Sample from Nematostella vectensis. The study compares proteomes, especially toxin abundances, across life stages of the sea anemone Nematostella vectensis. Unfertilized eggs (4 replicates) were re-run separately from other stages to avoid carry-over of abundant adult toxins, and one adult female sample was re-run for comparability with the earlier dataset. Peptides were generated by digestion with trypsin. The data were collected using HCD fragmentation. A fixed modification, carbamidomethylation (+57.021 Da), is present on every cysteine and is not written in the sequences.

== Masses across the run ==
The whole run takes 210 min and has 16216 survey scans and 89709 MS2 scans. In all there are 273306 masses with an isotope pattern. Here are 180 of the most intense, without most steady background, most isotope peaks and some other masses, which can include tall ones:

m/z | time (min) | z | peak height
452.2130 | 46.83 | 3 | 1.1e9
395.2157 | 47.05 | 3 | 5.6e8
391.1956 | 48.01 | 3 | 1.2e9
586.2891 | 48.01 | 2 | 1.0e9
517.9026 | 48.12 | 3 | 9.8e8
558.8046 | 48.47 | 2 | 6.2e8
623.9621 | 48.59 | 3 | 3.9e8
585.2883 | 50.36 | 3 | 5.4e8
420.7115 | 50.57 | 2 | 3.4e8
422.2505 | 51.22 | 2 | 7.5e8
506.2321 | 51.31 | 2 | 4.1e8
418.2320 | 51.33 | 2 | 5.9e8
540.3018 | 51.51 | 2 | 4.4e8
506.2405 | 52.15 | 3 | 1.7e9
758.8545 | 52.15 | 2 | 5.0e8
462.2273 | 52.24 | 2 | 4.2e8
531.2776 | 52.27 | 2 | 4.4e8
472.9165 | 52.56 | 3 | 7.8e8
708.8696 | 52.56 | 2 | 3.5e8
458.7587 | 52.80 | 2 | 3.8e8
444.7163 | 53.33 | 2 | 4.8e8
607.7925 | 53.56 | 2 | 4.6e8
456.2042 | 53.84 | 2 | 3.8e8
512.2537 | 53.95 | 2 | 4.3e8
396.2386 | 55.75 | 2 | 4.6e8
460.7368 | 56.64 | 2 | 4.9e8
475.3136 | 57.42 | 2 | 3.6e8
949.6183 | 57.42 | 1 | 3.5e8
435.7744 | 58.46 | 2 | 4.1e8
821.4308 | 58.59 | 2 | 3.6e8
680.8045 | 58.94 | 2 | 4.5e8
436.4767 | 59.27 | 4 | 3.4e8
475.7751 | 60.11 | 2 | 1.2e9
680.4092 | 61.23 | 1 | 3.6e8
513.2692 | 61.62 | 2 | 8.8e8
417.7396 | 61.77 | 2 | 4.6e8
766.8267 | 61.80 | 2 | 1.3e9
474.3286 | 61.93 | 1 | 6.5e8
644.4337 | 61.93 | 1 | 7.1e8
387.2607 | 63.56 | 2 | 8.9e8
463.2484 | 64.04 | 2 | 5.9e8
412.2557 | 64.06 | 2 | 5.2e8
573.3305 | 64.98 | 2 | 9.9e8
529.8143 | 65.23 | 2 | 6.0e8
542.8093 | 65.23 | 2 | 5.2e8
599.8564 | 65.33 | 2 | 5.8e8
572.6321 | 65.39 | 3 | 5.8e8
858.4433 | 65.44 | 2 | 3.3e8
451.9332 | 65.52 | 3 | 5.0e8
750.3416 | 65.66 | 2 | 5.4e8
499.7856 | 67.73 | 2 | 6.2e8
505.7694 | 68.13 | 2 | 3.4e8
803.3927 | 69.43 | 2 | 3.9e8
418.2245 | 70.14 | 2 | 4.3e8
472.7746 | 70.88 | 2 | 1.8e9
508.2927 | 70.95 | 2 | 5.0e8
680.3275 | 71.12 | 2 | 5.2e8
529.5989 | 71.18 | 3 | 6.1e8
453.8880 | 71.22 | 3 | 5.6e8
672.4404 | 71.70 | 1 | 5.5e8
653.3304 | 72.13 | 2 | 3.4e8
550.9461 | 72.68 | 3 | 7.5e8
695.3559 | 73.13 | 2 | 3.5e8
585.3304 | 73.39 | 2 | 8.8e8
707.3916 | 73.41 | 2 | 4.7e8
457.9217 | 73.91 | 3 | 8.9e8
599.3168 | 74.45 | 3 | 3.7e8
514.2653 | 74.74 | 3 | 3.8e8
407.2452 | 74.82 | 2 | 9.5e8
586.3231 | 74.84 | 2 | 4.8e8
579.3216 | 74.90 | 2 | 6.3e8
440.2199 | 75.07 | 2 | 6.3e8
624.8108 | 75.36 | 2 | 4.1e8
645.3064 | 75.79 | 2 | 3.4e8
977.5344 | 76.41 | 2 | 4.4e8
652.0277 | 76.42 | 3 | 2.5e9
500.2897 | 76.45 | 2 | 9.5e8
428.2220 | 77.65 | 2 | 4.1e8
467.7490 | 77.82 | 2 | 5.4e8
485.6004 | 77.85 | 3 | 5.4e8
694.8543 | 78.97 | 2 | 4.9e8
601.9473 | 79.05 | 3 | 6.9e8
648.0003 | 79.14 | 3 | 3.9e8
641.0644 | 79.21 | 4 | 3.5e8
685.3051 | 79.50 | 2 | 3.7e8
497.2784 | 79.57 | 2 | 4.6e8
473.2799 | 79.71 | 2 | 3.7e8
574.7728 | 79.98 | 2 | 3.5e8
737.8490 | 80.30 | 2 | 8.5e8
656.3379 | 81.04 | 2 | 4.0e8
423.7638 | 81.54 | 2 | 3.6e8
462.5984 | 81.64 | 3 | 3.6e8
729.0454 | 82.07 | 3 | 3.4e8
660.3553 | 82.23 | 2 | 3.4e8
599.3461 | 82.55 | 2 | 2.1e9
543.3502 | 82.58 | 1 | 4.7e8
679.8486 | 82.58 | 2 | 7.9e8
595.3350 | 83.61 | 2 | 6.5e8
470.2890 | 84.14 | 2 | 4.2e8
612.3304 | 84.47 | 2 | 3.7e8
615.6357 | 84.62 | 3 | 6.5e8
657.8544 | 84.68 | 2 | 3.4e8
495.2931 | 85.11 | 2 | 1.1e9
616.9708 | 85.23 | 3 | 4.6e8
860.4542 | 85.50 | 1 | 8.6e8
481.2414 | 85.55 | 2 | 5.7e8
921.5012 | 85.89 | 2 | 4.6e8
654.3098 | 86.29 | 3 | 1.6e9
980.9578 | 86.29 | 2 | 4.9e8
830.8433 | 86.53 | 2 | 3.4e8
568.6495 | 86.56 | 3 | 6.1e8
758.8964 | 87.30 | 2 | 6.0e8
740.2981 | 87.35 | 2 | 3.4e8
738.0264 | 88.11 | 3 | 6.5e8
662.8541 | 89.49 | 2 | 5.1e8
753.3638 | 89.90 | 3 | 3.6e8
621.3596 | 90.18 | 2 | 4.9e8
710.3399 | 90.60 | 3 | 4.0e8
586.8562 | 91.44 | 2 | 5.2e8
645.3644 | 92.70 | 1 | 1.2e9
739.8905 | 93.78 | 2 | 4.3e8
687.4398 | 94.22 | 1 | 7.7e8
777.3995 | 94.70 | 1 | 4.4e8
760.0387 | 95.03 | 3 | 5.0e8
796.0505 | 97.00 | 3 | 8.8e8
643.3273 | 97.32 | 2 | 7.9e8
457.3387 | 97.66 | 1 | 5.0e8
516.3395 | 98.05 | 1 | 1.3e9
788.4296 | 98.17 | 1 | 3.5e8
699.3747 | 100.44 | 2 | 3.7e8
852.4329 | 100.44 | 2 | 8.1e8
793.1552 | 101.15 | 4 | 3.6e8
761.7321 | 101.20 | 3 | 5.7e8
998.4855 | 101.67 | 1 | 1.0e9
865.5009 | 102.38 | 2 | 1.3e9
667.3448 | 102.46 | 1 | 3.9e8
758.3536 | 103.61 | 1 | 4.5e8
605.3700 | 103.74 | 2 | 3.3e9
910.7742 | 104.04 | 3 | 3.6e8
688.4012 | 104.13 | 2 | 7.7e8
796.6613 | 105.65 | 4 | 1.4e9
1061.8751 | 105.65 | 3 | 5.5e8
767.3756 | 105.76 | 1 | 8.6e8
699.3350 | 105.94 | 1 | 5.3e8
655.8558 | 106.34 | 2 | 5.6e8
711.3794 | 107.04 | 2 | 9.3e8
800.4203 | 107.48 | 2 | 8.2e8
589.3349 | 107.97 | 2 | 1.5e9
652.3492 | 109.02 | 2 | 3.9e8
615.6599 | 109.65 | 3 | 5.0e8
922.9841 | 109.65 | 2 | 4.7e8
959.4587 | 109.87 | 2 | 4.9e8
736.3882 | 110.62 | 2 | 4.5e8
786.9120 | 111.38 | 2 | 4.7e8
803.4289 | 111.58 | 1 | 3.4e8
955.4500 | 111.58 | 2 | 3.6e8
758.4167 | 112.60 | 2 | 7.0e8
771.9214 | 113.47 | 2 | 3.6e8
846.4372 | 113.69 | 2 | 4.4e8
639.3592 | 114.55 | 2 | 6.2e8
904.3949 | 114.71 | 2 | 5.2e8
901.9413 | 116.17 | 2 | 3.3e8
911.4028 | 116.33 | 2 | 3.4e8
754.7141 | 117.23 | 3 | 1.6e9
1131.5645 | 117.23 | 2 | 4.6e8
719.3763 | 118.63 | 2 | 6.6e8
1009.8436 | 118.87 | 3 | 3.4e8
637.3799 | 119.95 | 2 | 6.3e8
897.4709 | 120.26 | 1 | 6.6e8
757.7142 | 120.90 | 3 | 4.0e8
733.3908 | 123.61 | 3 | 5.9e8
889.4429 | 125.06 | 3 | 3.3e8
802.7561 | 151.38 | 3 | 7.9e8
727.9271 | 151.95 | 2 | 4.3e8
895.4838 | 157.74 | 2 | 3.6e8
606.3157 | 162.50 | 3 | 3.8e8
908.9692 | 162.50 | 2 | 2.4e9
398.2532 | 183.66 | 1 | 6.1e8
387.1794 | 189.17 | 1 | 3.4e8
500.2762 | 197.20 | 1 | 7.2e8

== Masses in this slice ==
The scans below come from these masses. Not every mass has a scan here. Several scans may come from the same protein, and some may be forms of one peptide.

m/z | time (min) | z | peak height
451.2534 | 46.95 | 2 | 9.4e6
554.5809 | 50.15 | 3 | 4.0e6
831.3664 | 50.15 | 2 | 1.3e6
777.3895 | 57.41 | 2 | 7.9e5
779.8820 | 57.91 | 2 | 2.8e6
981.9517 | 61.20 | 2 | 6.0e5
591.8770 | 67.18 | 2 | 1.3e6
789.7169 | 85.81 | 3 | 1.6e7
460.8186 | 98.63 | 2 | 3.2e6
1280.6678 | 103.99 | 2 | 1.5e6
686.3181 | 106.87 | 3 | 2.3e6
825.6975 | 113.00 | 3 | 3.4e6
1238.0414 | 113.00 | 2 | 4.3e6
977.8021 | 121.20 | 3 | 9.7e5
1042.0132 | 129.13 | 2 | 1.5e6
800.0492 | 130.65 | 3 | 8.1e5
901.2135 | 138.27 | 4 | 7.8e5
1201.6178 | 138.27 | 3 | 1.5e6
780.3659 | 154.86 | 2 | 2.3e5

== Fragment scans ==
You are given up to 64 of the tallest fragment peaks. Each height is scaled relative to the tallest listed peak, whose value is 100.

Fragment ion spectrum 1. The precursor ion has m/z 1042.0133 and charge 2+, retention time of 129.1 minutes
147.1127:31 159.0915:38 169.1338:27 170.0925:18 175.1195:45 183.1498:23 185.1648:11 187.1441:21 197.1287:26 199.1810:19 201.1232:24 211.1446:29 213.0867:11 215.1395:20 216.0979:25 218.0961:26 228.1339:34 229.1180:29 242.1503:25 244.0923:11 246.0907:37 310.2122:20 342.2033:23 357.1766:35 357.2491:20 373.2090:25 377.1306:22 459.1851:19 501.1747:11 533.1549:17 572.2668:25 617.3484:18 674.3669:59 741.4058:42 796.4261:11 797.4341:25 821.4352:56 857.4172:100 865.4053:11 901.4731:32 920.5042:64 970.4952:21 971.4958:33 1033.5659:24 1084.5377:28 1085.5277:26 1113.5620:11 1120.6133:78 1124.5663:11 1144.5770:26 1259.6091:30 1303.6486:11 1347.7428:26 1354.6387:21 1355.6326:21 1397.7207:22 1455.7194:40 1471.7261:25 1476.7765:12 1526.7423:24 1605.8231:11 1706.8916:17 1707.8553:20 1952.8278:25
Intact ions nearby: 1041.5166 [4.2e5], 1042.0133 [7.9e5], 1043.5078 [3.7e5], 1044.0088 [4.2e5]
Match: NMMTEENLSIVFGPTLMR (probable)
Fragment annotation: 1120.6133 (y10), 920.5042 (y8), 674.3669 (y6), 821.4352 (y7), 175.1195 (y1), 246.0907 (b2), 357.1766 (int(ENL)), 218.0961 (a2), 1347.7428 (y12), 377.1306 (b3), 617.3484 (y5), 1706.8916 (y15), 1476.7765 (y13), 1605.8231 (y14)

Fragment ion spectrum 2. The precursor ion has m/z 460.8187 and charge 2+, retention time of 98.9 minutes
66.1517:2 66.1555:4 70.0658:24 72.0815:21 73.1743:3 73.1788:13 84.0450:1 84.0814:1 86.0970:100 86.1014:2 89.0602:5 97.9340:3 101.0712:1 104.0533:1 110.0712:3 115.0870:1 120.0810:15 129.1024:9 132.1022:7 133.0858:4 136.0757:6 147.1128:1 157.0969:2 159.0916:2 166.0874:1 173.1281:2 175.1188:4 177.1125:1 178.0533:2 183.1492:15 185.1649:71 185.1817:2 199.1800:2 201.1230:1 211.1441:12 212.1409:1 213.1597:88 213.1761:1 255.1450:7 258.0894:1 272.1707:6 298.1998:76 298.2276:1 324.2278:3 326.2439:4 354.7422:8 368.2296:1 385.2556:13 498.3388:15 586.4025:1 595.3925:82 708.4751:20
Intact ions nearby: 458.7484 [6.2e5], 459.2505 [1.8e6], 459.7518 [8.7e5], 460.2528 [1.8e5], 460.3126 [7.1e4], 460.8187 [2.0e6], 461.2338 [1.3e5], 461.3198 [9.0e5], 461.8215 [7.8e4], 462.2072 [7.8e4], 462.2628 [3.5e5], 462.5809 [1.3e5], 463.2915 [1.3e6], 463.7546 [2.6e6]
Match: LVLPILPR (confident)
Fragment annotation: 86.0970 (imm L/I), 213.1597 (b2), 595.3925 (y5), 298.1998 (y5 2+), 185.1649 (a2), 70.0658 (imm P), 72.0815 (imm V), 708.4751 (y6), 498.3388 (y4), 183.1492 (int(LP-CO)), 385.2556 (y3), 211.1441 (int(LP)), 354.7422 (y6 2+), 255.1450 (y2-NH3), 272.1707 (y2), 326.2439 (b3), 175.1188 (y1), 324.2278 (int(LPI)), 368.2296 (y3-NH3)

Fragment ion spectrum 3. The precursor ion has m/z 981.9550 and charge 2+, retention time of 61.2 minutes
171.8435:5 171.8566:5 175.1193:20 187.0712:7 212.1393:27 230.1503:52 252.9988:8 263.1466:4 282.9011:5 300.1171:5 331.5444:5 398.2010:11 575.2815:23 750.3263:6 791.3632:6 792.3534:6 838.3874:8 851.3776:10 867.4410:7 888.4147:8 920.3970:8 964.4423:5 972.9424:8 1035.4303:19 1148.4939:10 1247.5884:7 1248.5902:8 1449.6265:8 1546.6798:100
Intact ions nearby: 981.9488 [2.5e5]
Match: GETKPSDVIDETDEAAER via the M+1 peak (confident)
Fragment annotation: 1546.6798 (y14), 230.1503 (int(TK)), 212.1393 (int(TK-H2O)), 575.2815 (y5), 175.1193 (y1), 1035.4303 (y9), 398.2010 (b4-H2O), 1148.4939 (y10), 888.4147 (y16 2+), 1449.6265 (y13), 1248.5902 (y11 13C), 972.9424 (p-NH3 2+), 920.3970 (y8), 187.0712 (b2), 1247.5884 (y11), 791.3632 (y7), 750.3263 (b14-NH3 2+), 300.1171 (int(PSD))

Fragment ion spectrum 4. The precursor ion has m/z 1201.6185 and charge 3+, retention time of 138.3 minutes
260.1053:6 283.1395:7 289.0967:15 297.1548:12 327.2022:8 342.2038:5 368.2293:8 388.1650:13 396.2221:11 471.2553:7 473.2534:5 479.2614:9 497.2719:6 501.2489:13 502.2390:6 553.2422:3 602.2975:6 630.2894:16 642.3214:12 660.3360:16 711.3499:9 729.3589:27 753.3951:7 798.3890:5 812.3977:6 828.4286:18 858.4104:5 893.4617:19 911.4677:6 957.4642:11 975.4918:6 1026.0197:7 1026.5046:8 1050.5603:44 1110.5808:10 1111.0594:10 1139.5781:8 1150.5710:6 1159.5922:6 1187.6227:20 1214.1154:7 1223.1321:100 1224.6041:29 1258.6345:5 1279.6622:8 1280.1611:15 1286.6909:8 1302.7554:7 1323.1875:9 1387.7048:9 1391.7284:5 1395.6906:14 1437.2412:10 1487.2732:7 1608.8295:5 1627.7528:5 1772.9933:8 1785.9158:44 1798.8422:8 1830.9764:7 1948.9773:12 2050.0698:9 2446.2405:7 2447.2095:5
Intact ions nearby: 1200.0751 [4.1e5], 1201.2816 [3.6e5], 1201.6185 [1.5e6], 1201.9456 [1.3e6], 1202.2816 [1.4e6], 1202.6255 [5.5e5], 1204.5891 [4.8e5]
Match: GACVLEVVESIPQGLTYPSSEVVHPSIYSGWLK via the M+1 peak (confident)
Fragment annotation: 1223.1321 (y22 2+), 1785.9158 (y16), 1050.5603 (y9), 729.3589 (b7), 1187.6227 (y10), 893.4617 (y16 2+), 828.4286 (b8), 630.2894 (b6), 660.3360 (int(PQGLTY)), 1280.1611 (y23 2+ 13C), 289.0967 (b3), 388.1650 (b4), 501.2489 (b5), 1948.9773 (y17), 396.2221 (int(IPQG)), 957.4642 (b9), 1437.2412 (y26 2+), 1110.5808 (y20 2+), 1323.1875 (y24 2+), 1387.7048 (y25 2+), 711.3499 (b7-H2O), 1279.6622 (y23 2+), 1139.5781 (b11-H2O), 1286.6909 (y11), 753.3951 (y6), 1214.1154 (y22-H2O 2+), 283.1395 (int(PQG)), 260.1053 (int(CV)), 497.2719 (int(PQGLT)), 602.2975 (a6), 473.2534 (a5), 342.2038 (int(VLE))

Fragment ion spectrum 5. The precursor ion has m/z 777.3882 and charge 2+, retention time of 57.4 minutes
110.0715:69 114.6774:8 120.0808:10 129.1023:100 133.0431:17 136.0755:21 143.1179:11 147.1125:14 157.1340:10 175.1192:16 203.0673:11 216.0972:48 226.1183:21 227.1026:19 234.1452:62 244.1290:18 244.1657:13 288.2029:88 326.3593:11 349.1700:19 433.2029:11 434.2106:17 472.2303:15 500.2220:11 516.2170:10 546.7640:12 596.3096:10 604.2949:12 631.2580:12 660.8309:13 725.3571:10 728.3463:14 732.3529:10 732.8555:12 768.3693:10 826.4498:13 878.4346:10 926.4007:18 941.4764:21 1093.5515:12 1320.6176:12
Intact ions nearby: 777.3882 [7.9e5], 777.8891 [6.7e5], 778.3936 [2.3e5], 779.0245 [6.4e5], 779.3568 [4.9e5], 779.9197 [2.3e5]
Match: TNFHLDHVQLDSK (confident)
Fragment annotation: 129.1023 (y1-H2O), 110.0715 (imm H), 234.1452 (y2), 216.0972 (b2), 941.4764 (y8), 349.1700 (y3), 472.2303 (a4), 728.3463 (b6), 147.1125 (y1), 826.4498 (y7), 660.8309 (b11 2+), 546.7640 (b9 2+), 1320.6176 (b11), 500.2220 (b4), 203.0673 (int(DS)), 433.2029 (b7 2+), 120.0808 (imm F), 596.3096 (y10 2+), 768.3693 (p-H2O 2+)

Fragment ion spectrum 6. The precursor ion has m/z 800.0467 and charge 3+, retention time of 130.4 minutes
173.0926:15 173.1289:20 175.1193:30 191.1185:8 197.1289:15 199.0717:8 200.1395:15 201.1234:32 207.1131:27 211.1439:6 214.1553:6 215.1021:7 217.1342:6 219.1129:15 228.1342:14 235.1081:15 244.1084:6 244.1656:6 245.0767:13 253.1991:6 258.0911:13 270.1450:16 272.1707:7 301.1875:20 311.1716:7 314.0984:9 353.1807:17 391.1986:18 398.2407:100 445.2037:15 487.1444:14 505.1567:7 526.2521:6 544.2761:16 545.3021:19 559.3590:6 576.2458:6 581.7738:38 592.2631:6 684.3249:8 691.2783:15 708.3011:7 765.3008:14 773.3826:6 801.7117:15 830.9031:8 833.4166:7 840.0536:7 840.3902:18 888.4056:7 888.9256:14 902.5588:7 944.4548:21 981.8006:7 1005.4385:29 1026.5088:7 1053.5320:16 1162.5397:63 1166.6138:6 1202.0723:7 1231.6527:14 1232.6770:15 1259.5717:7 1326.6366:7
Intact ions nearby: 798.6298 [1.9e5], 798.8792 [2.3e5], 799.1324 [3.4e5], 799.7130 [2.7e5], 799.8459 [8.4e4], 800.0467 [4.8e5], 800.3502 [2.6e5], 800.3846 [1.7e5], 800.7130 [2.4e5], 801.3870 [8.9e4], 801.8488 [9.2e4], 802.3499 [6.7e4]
Match: QLGYMDVESLVPCCSIFPPGK via the M+1 peak (probable)
Fragment annotation: 398.2407 (y4), 1162.5397 (y10), 581.7738 (y10 2+), 1005.4385 (b9-H2O), 301.1875 (y3), 691.2783 (b6-NH3), 708.3011 (b6), 505.1567 (int(PCCS)), 214.1553 (a2), 576.2458 (b5-NH3)

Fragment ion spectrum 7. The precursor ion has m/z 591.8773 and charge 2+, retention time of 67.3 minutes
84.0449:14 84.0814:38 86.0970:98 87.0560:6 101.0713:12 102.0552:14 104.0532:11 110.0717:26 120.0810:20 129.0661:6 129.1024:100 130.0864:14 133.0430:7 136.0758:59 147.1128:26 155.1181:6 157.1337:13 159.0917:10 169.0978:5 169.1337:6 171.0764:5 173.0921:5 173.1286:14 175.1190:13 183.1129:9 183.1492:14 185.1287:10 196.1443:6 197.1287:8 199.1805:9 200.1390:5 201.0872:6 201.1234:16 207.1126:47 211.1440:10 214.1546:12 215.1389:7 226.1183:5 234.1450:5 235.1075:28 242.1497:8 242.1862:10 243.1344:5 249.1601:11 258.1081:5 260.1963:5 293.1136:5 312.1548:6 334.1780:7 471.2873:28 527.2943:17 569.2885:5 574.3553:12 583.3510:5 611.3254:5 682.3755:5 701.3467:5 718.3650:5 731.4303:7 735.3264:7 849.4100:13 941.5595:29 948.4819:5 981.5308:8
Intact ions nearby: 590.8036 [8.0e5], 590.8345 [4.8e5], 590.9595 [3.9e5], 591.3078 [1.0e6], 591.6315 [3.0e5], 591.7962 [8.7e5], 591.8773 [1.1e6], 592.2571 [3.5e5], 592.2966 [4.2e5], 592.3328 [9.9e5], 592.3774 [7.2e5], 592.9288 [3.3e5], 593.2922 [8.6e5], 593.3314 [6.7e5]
Match: KLPLVETALAK (probable)
Fragment annotation: 129.1024 (y1-H2O), 86.0970 (imm L/I), 84.0814 (imm K-NH3), 941.5595 (y9), 471.2873 (y9 2+), 147.1128 (y1), 201.1234 (y2-NH3), 102.0552 (imm E), 84.0449 (imm E-H2O), 130.0864 (y1-NH3), 242.1862 (b2), 731.4303 (y7), 200.1390 (y2-H2O)

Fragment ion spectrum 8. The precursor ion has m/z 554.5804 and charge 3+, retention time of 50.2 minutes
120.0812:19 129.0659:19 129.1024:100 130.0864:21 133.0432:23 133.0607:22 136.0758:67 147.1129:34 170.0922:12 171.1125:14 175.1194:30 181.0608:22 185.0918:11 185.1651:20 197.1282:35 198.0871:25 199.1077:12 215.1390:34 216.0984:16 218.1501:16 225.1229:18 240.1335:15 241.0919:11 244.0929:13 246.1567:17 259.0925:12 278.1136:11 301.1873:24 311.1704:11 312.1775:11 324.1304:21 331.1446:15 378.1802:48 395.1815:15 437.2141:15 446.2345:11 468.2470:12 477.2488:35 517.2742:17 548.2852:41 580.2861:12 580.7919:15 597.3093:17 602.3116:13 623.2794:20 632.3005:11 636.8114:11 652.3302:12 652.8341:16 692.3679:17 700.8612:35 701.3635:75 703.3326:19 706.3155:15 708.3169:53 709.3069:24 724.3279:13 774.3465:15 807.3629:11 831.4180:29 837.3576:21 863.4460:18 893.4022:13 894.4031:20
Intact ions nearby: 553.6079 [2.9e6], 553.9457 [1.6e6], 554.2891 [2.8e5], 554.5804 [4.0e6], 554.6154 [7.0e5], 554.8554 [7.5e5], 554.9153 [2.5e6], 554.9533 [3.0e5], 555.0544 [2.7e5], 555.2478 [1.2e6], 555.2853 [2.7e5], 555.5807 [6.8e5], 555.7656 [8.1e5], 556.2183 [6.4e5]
Match: ADHLGETTECAVCAK (confident)
Fragment annotation: 129.1024 (y1-H2O), 708.3169 (y6), 378.1802 (y3), 548.2852 (y5), 477.2488 (y4), 147.1129 (y1), 133.0432 (imm C(cam)), 837.3576 (y7), 130.0864 (y1-NH3), 324.1304 (b3), 623.2794 (b6), 218.1501 (y2), 331.1446 (int(CAV)), 437.2141 (b4), 706.3155 (b7-H2O), 724.3279 (b7), 807.3629 (b8-H2O)

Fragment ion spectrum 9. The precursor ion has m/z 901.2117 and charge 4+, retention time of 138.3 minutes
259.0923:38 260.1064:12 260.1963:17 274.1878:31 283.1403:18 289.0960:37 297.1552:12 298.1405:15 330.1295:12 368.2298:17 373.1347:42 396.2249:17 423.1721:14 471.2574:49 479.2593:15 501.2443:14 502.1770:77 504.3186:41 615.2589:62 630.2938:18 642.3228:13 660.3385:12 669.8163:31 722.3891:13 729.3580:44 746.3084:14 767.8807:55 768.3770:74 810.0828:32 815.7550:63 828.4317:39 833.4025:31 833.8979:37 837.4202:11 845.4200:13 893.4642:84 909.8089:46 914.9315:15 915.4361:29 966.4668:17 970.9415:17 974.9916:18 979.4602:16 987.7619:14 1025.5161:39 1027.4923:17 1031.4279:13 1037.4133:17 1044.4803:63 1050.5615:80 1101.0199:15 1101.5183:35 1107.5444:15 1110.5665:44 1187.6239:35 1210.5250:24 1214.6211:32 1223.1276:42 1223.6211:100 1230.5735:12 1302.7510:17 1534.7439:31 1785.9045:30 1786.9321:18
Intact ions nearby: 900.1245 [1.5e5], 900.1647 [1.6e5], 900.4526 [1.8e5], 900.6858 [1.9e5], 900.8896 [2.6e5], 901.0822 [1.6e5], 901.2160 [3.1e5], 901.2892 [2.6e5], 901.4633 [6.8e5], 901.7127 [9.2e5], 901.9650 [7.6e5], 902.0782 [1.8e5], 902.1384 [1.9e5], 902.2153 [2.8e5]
Match: GACVLEVVESIPQGLTYPSSEVVHPSIYSGWLK (probable)
Fragment annotation: 1223.6211 (y22 2+ 13C), 893.4642 (y16 2+), 1050.5615 (y9), 815.7550 (y22 3+), 1110.5665 (y20 2+), 729.3580 (b7), 1223.1276 (y22 2+), 828.4317 (b8), 1025.5161 (y18 2+), 289.0960 (b3), 1187.6239 (y10), 1214.6211 (y22-NH3 2+), 1785.9045 (y16), 974.9916 (y17 2+), 630.2938 (b6), 283.1403 (int(PQG)), 260.1963 (y2), 396.2249 (int(IPQG)), 966.4668 (y17-NH3 2+), 501.2443 (b5), 660.3385 (int(PQGLTY))

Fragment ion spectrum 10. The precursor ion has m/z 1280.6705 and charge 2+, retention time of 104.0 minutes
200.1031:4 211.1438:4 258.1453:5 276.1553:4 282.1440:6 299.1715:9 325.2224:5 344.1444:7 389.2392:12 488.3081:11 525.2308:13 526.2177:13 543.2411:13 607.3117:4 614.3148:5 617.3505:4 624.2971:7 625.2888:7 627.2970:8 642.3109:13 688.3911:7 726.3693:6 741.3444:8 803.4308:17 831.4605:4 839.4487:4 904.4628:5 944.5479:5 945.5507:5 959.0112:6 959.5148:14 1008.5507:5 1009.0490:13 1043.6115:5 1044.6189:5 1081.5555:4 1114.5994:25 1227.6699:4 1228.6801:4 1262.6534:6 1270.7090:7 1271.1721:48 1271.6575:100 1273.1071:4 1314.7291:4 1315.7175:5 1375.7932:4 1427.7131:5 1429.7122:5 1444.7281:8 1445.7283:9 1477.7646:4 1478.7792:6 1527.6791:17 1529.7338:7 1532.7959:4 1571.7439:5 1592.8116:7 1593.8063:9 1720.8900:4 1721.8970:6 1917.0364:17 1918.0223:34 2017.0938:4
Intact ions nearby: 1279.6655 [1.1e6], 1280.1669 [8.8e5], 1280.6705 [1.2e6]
Match: QAVEDVPVKDYSLPLSEAEVLEK via the M+2 peak (confident)
Fragment annotation: 1114.5994 (y10), 1917.0364 (y17), 959.5148 (y17 2+ 13C), 543.2411 (b5), 642.3109 (b6), 525.2308 (b5-H2O), 526.2177 (b5-NH3), 1009.0490 (y18 2+ 13C), 389.2392 (y3), 488.3081 (y4), 1593.8063 (y14 13C), 1445.7283 (b13 13C), 299.1715 (b3), 627.2970 (int(PLSEAE)), 1444.7281 (b13), 1592.8116 (y14), 624.2971 (b6-H2O), 688.3911 (y6), 344.1444 (int(VED)), 625.2888 (b6-NH3), 959.0112 (y17 2+), 1478.7792 (y13 13C), 282.1440 (b3-NH3), 1721.8970 (y15 13C), 1427.7131 (b13-NH3), 614.3148 (a6), 904.4628 (y8), 258.1453 (y2-H2O), 1008.5507 (y18 2+), 325.2224 (int(PVK)), 1477.7646 (y13), 276.1553 (y2), 211.1438 (int(LP)), 1228.6801 (y11 13C), 1081.5555 (b10), 200.1031 (b2), 1720.8900 (y15), 1314.7291 (y12), 617.3505 (y5), 1227.6699 (y11)

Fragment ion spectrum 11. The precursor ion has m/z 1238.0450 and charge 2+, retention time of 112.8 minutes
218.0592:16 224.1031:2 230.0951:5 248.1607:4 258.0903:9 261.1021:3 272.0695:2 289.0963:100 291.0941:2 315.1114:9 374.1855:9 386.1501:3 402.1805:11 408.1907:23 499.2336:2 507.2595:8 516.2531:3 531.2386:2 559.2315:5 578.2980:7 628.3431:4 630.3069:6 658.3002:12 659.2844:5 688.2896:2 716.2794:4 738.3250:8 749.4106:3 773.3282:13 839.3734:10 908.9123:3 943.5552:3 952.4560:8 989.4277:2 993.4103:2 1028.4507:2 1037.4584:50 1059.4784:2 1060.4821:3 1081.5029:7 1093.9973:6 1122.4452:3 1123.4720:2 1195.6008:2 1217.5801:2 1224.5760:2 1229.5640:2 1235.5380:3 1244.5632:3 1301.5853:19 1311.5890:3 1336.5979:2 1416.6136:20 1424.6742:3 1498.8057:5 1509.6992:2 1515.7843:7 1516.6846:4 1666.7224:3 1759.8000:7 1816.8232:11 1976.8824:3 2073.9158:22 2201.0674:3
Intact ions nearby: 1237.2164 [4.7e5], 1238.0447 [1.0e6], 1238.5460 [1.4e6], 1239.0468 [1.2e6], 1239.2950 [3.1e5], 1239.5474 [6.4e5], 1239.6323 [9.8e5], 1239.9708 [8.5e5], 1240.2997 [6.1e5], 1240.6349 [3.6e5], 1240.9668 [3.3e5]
Match: CGALPCGPFVDGYELTCAVCTK (confident)
Fragment annotation: 289.0963 (b3), 1037.4584 (y18 2+), 408.1907 (y3), 2073.9158 (y18), 1416.6136 (y12), 1301.5853 (y11), 218.0592 (b2), 658.3002 (int(PCGPFV)), 402.1805 (b4), 1816.8232 (y16), 839.3734 (y7), 258.0903 (int(PC)), 374.1855 (a4), 315.1114 (int(PCG)), 738.3250 (y6), 952.4560 (y8), 507.2595 (y4), 1759.8000 (y15), 1081.5029 (y9), 578.2980 (y5), 1093.9973 (y19 2+), 559.2315 (int(PCGPF)), 230.0951 (int(PC-CO)), 248.1607 (y2), 716.2794 (b7), 261.1021 (a3), 1244.5632 (y10), 908.9123 (y16 2+), 1060.4821 (b10 13C), 688.2896 (a7), 1028.4507 (y18-H2O 2+), 1059.4784 (b10), 499.2336 (b5)

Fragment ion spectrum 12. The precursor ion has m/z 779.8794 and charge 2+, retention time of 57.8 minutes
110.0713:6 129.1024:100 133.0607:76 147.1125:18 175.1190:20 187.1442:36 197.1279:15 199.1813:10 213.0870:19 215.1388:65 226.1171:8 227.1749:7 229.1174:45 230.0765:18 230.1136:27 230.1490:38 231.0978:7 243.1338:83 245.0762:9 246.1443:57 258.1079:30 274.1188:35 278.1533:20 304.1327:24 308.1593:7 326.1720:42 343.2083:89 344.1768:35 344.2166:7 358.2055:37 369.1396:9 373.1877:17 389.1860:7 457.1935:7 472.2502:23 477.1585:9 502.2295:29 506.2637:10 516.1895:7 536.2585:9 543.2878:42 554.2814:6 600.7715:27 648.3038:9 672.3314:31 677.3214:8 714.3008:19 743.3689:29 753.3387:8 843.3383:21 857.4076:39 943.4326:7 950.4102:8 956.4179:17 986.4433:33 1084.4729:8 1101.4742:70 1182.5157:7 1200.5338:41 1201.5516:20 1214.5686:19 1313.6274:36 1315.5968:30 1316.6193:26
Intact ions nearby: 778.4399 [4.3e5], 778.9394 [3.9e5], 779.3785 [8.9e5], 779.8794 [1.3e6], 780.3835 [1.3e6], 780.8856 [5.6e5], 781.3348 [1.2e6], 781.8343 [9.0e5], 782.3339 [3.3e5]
Match: LETLDENAEAEPAR via the M+1 peak (confident)
Fragment annotation: 343.2083 (y3), 243.1338 (b2), 1101.4742 (y10), 215.1388 (a2), 326.1720 (b3-H2O), 543.2878 (y5), 857.4076 (y8), 344.1768 (b3), 986.4433 (y9), 672.3314 (y6), 1315.5968 (y12), 743.3689 (y7), 472.2502 (y4), 175.1190 (y1), 1214.5686 (y11), 554.2814 (b5-H2O)

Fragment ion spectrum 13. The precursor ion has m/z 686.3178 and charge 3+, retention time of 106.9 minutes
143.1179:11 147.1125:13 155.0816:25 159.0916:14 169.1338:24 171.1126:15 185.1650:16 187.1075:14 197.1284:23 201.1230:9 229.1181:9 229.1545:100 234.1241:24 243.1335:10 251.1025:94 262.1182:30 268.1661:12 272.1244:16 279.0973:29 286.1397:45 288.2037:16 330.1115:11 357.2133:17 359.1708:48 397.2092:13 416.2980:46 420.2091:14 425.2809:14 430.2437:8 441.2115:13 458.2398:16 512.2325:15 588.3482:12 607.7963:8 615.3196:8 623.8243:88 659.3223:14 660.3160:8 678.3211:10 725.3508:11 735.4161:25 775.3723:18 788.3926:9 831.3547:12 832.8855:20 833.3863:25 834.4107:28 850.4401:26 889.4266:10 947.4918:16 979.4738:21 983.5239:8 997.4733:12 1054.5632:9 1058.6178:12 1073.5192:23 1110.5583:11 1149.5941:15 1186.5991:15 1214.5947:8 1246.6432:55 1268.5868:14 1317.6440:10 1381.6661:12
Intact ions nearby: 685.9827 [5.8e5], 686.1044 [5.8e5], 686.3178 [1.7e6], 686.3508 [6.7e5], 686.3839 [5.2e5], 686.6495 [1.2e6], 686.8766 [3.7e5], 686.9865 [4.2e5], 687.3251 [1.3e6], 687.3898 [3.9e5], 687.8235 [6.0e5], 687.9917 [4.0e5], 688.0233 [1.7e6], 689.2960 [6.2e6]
Match: DYIDTMMIDAVRPDEGSK via the M+1 peak (confident)
Fragment annotation: 251.1025 (a2), 286.1397 (int(DAV)), 279.0973 (b2), 833.3863 (y15 2+ 13C), 1073.5192 (y10), 832.8855 (y15 2+), 775.3723 (y14 2+), 1186.5991 (y11), 659.3223 (y12 2+), 420.2091 (y4), 147.1125 (y1), 1317.6440 (y12), 889.4266 (y16 2+), 788.3926 (y7)

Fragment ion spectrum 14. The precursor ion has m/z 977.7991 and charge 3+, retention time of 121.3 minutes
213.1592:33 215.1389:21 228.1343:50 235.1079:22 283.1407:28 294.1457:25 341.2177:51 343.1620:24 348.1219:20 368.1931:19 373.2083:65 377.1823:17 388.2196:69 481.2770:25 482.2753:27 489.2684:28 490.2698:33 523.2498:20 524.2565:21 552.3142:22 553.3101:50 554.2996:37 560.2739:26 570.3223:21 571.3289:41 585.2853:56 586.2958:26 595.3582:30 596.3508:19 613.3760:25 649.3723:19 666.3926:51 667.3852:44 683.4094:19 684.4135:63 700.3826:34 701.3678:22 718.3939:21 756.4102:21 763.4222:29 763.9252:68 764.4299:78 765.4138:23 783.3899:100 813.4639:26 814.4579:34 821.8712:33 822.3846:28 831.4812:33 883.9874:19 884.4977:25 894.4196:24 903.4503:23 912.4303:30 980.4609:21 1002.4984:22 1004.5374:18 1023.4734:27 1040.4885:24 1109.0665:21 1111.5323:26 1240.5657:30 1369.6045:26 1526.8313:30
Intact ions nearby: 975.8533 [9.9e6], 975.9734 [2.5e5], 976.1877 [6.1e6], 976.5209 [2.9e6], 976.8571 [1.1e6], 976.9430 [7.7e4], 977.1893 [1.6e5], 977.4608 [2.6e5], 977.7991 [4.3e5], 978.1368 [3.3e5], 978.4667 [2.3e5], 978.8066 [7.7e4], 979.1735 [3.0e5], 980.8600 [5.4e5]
Match: LVTMDPVFETTEVVEEAQEPTPDPEK via the M+1 peak (probable)
Fragment annotation: 783.3899 (y7), 373.2083 (y3), 585.2853 (y5), 213.1592 (b2), 1240.5657 (y11), 912.4303 (y8), 1023.4734 (y9-NH3), 1369.6045 (y12), 1111.5323 (y10), 560.2739 (b5), 1040.4885 (y9), 894.4196 (y8-H2O), 903.4503 (b8), 348.1219 (int(TMD))

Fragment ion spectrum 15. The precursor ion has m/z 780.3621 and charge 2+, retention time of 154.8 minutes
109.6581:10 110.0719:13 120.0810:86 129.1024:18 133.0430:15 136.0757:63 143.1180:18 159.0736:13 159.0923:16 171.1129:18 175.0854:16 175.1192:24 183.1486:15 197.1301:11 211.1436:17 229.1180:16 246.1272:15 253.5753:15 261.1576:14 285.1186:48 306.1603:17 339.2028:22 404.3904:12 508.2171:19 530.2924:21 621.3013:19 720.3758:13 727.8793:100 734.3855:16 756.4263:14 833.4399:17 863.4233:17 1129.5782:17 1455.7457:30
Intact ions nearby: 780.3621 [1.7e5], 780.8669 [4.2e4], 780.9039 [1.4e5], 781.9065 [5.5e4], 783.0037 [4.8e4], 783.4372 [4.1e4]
Match: none found

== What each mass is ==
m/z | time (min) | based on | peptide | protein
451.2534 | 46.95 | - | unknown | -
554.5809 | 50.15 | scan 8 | ADHLGETTECAVCAK | Phorbol-ester/DAG-type domain-containing protein (A7SY99)
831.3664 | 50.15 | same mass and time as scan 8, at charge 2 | ADHLGETTECAVCAK | Phorbol-ester/DAG-type domain-containing protein (A7SY99)
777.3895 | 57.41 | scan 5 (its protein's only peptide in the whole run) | TNFHLDHVQLDSK | NADP-dependent oxidoreductase domain-containing protein (A7RPK2) (rests on one peptide)
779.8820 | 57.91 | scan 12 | LETLDENAEAEPAR via the M+1 peak | Phorbol-ester/DAG-type domain-containing protein (A7SY99)
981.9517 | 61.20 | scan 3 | GETKPSDVIDETDEAAER via the M+1 peak | Phorbol-ester/DAG-type domain-containing protein (A7SY99)
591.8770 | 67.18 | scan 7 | KLPLVETALAK | Phorbol-ester/DAG-type domain-containing protein (A7SY99)
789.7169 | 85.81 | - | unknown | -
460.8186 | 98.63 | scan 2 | LVLPILPR | Phorbol-ester/DAG-type domain-containing protein (A7SY99)
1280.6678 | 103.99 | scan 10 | QAVEDVPVKDYSLPLSEAEVLEK via the M+2 peak | 3-methyl-2-oxobutanoate dehydrogenase (2-methylpropanoyl-transferring) (A7T476)
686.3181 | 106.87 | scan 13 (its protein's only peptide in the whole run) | DYIDTMMIDAVRPDEGSK via the M+1 peak | Beta-chimaerin (A7S254) (rests on one peptide)
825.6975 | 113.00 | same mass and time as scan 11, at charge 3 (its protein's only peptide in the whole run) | CGALPCGPFVDGYELTCAVCTK | Short-chain collagen C4-like (A7SNH5) (rests on one peptide)
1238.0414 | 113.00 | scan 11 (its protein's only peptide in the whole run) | CGALPCGPFVDGYELTCAVCTK | Short-chain collagen C4-like (A7SNH5) (rests on one peptide)
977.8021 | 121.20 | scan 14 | LVTMDPVFETTEVVEEAQEPTPDPEK via the M+1 peak | Phorbol-ester/DAG-type domain-containing protein (A7SY99)
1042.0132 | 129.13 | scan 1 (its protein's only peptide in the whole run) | NMMTEENLSIVFGPTLMR | Beta-chimaerin (A7S254) (rests on one peptide)
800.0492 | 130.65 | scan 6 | QLGYMDVESLVPCCSIFPPGK via the M+1 peak | SRCR domain-containing protein (A7SDU8)
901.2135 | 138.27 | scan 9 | GACVLEVVESIPQGLTYPSSEVVHPSIYSGWLK | PLD phosphodiesterase domain-containing protein (A7RWQ4)
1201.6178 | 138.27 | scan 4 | GACVLEVVESIPQGLTYPSSEVVHPSIYSGWLK via the M+1 peak | PLD phosphodiesterase domain-containing protein (A7RWQ4)
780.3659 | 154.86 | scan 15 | unknown | -

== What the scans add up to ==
- Scans 1 and 13: 2 peptides of Beta-chimaerin (NEMVEDRAFT_v1g101727, A7S254). These scans cover residues 128-145 and 406-423 of its 457 residues.
- Scans 2, 3, 7, 8, 12 and 14: 6 peptides of Phorbol-ester/DAG-type domain-containing protein (NEMVEDRAFT_v1g248060, A7SY99). These scans cover residues 92-99, 126-136, 213-256, 572-585 and 704-718 of its 760 residues.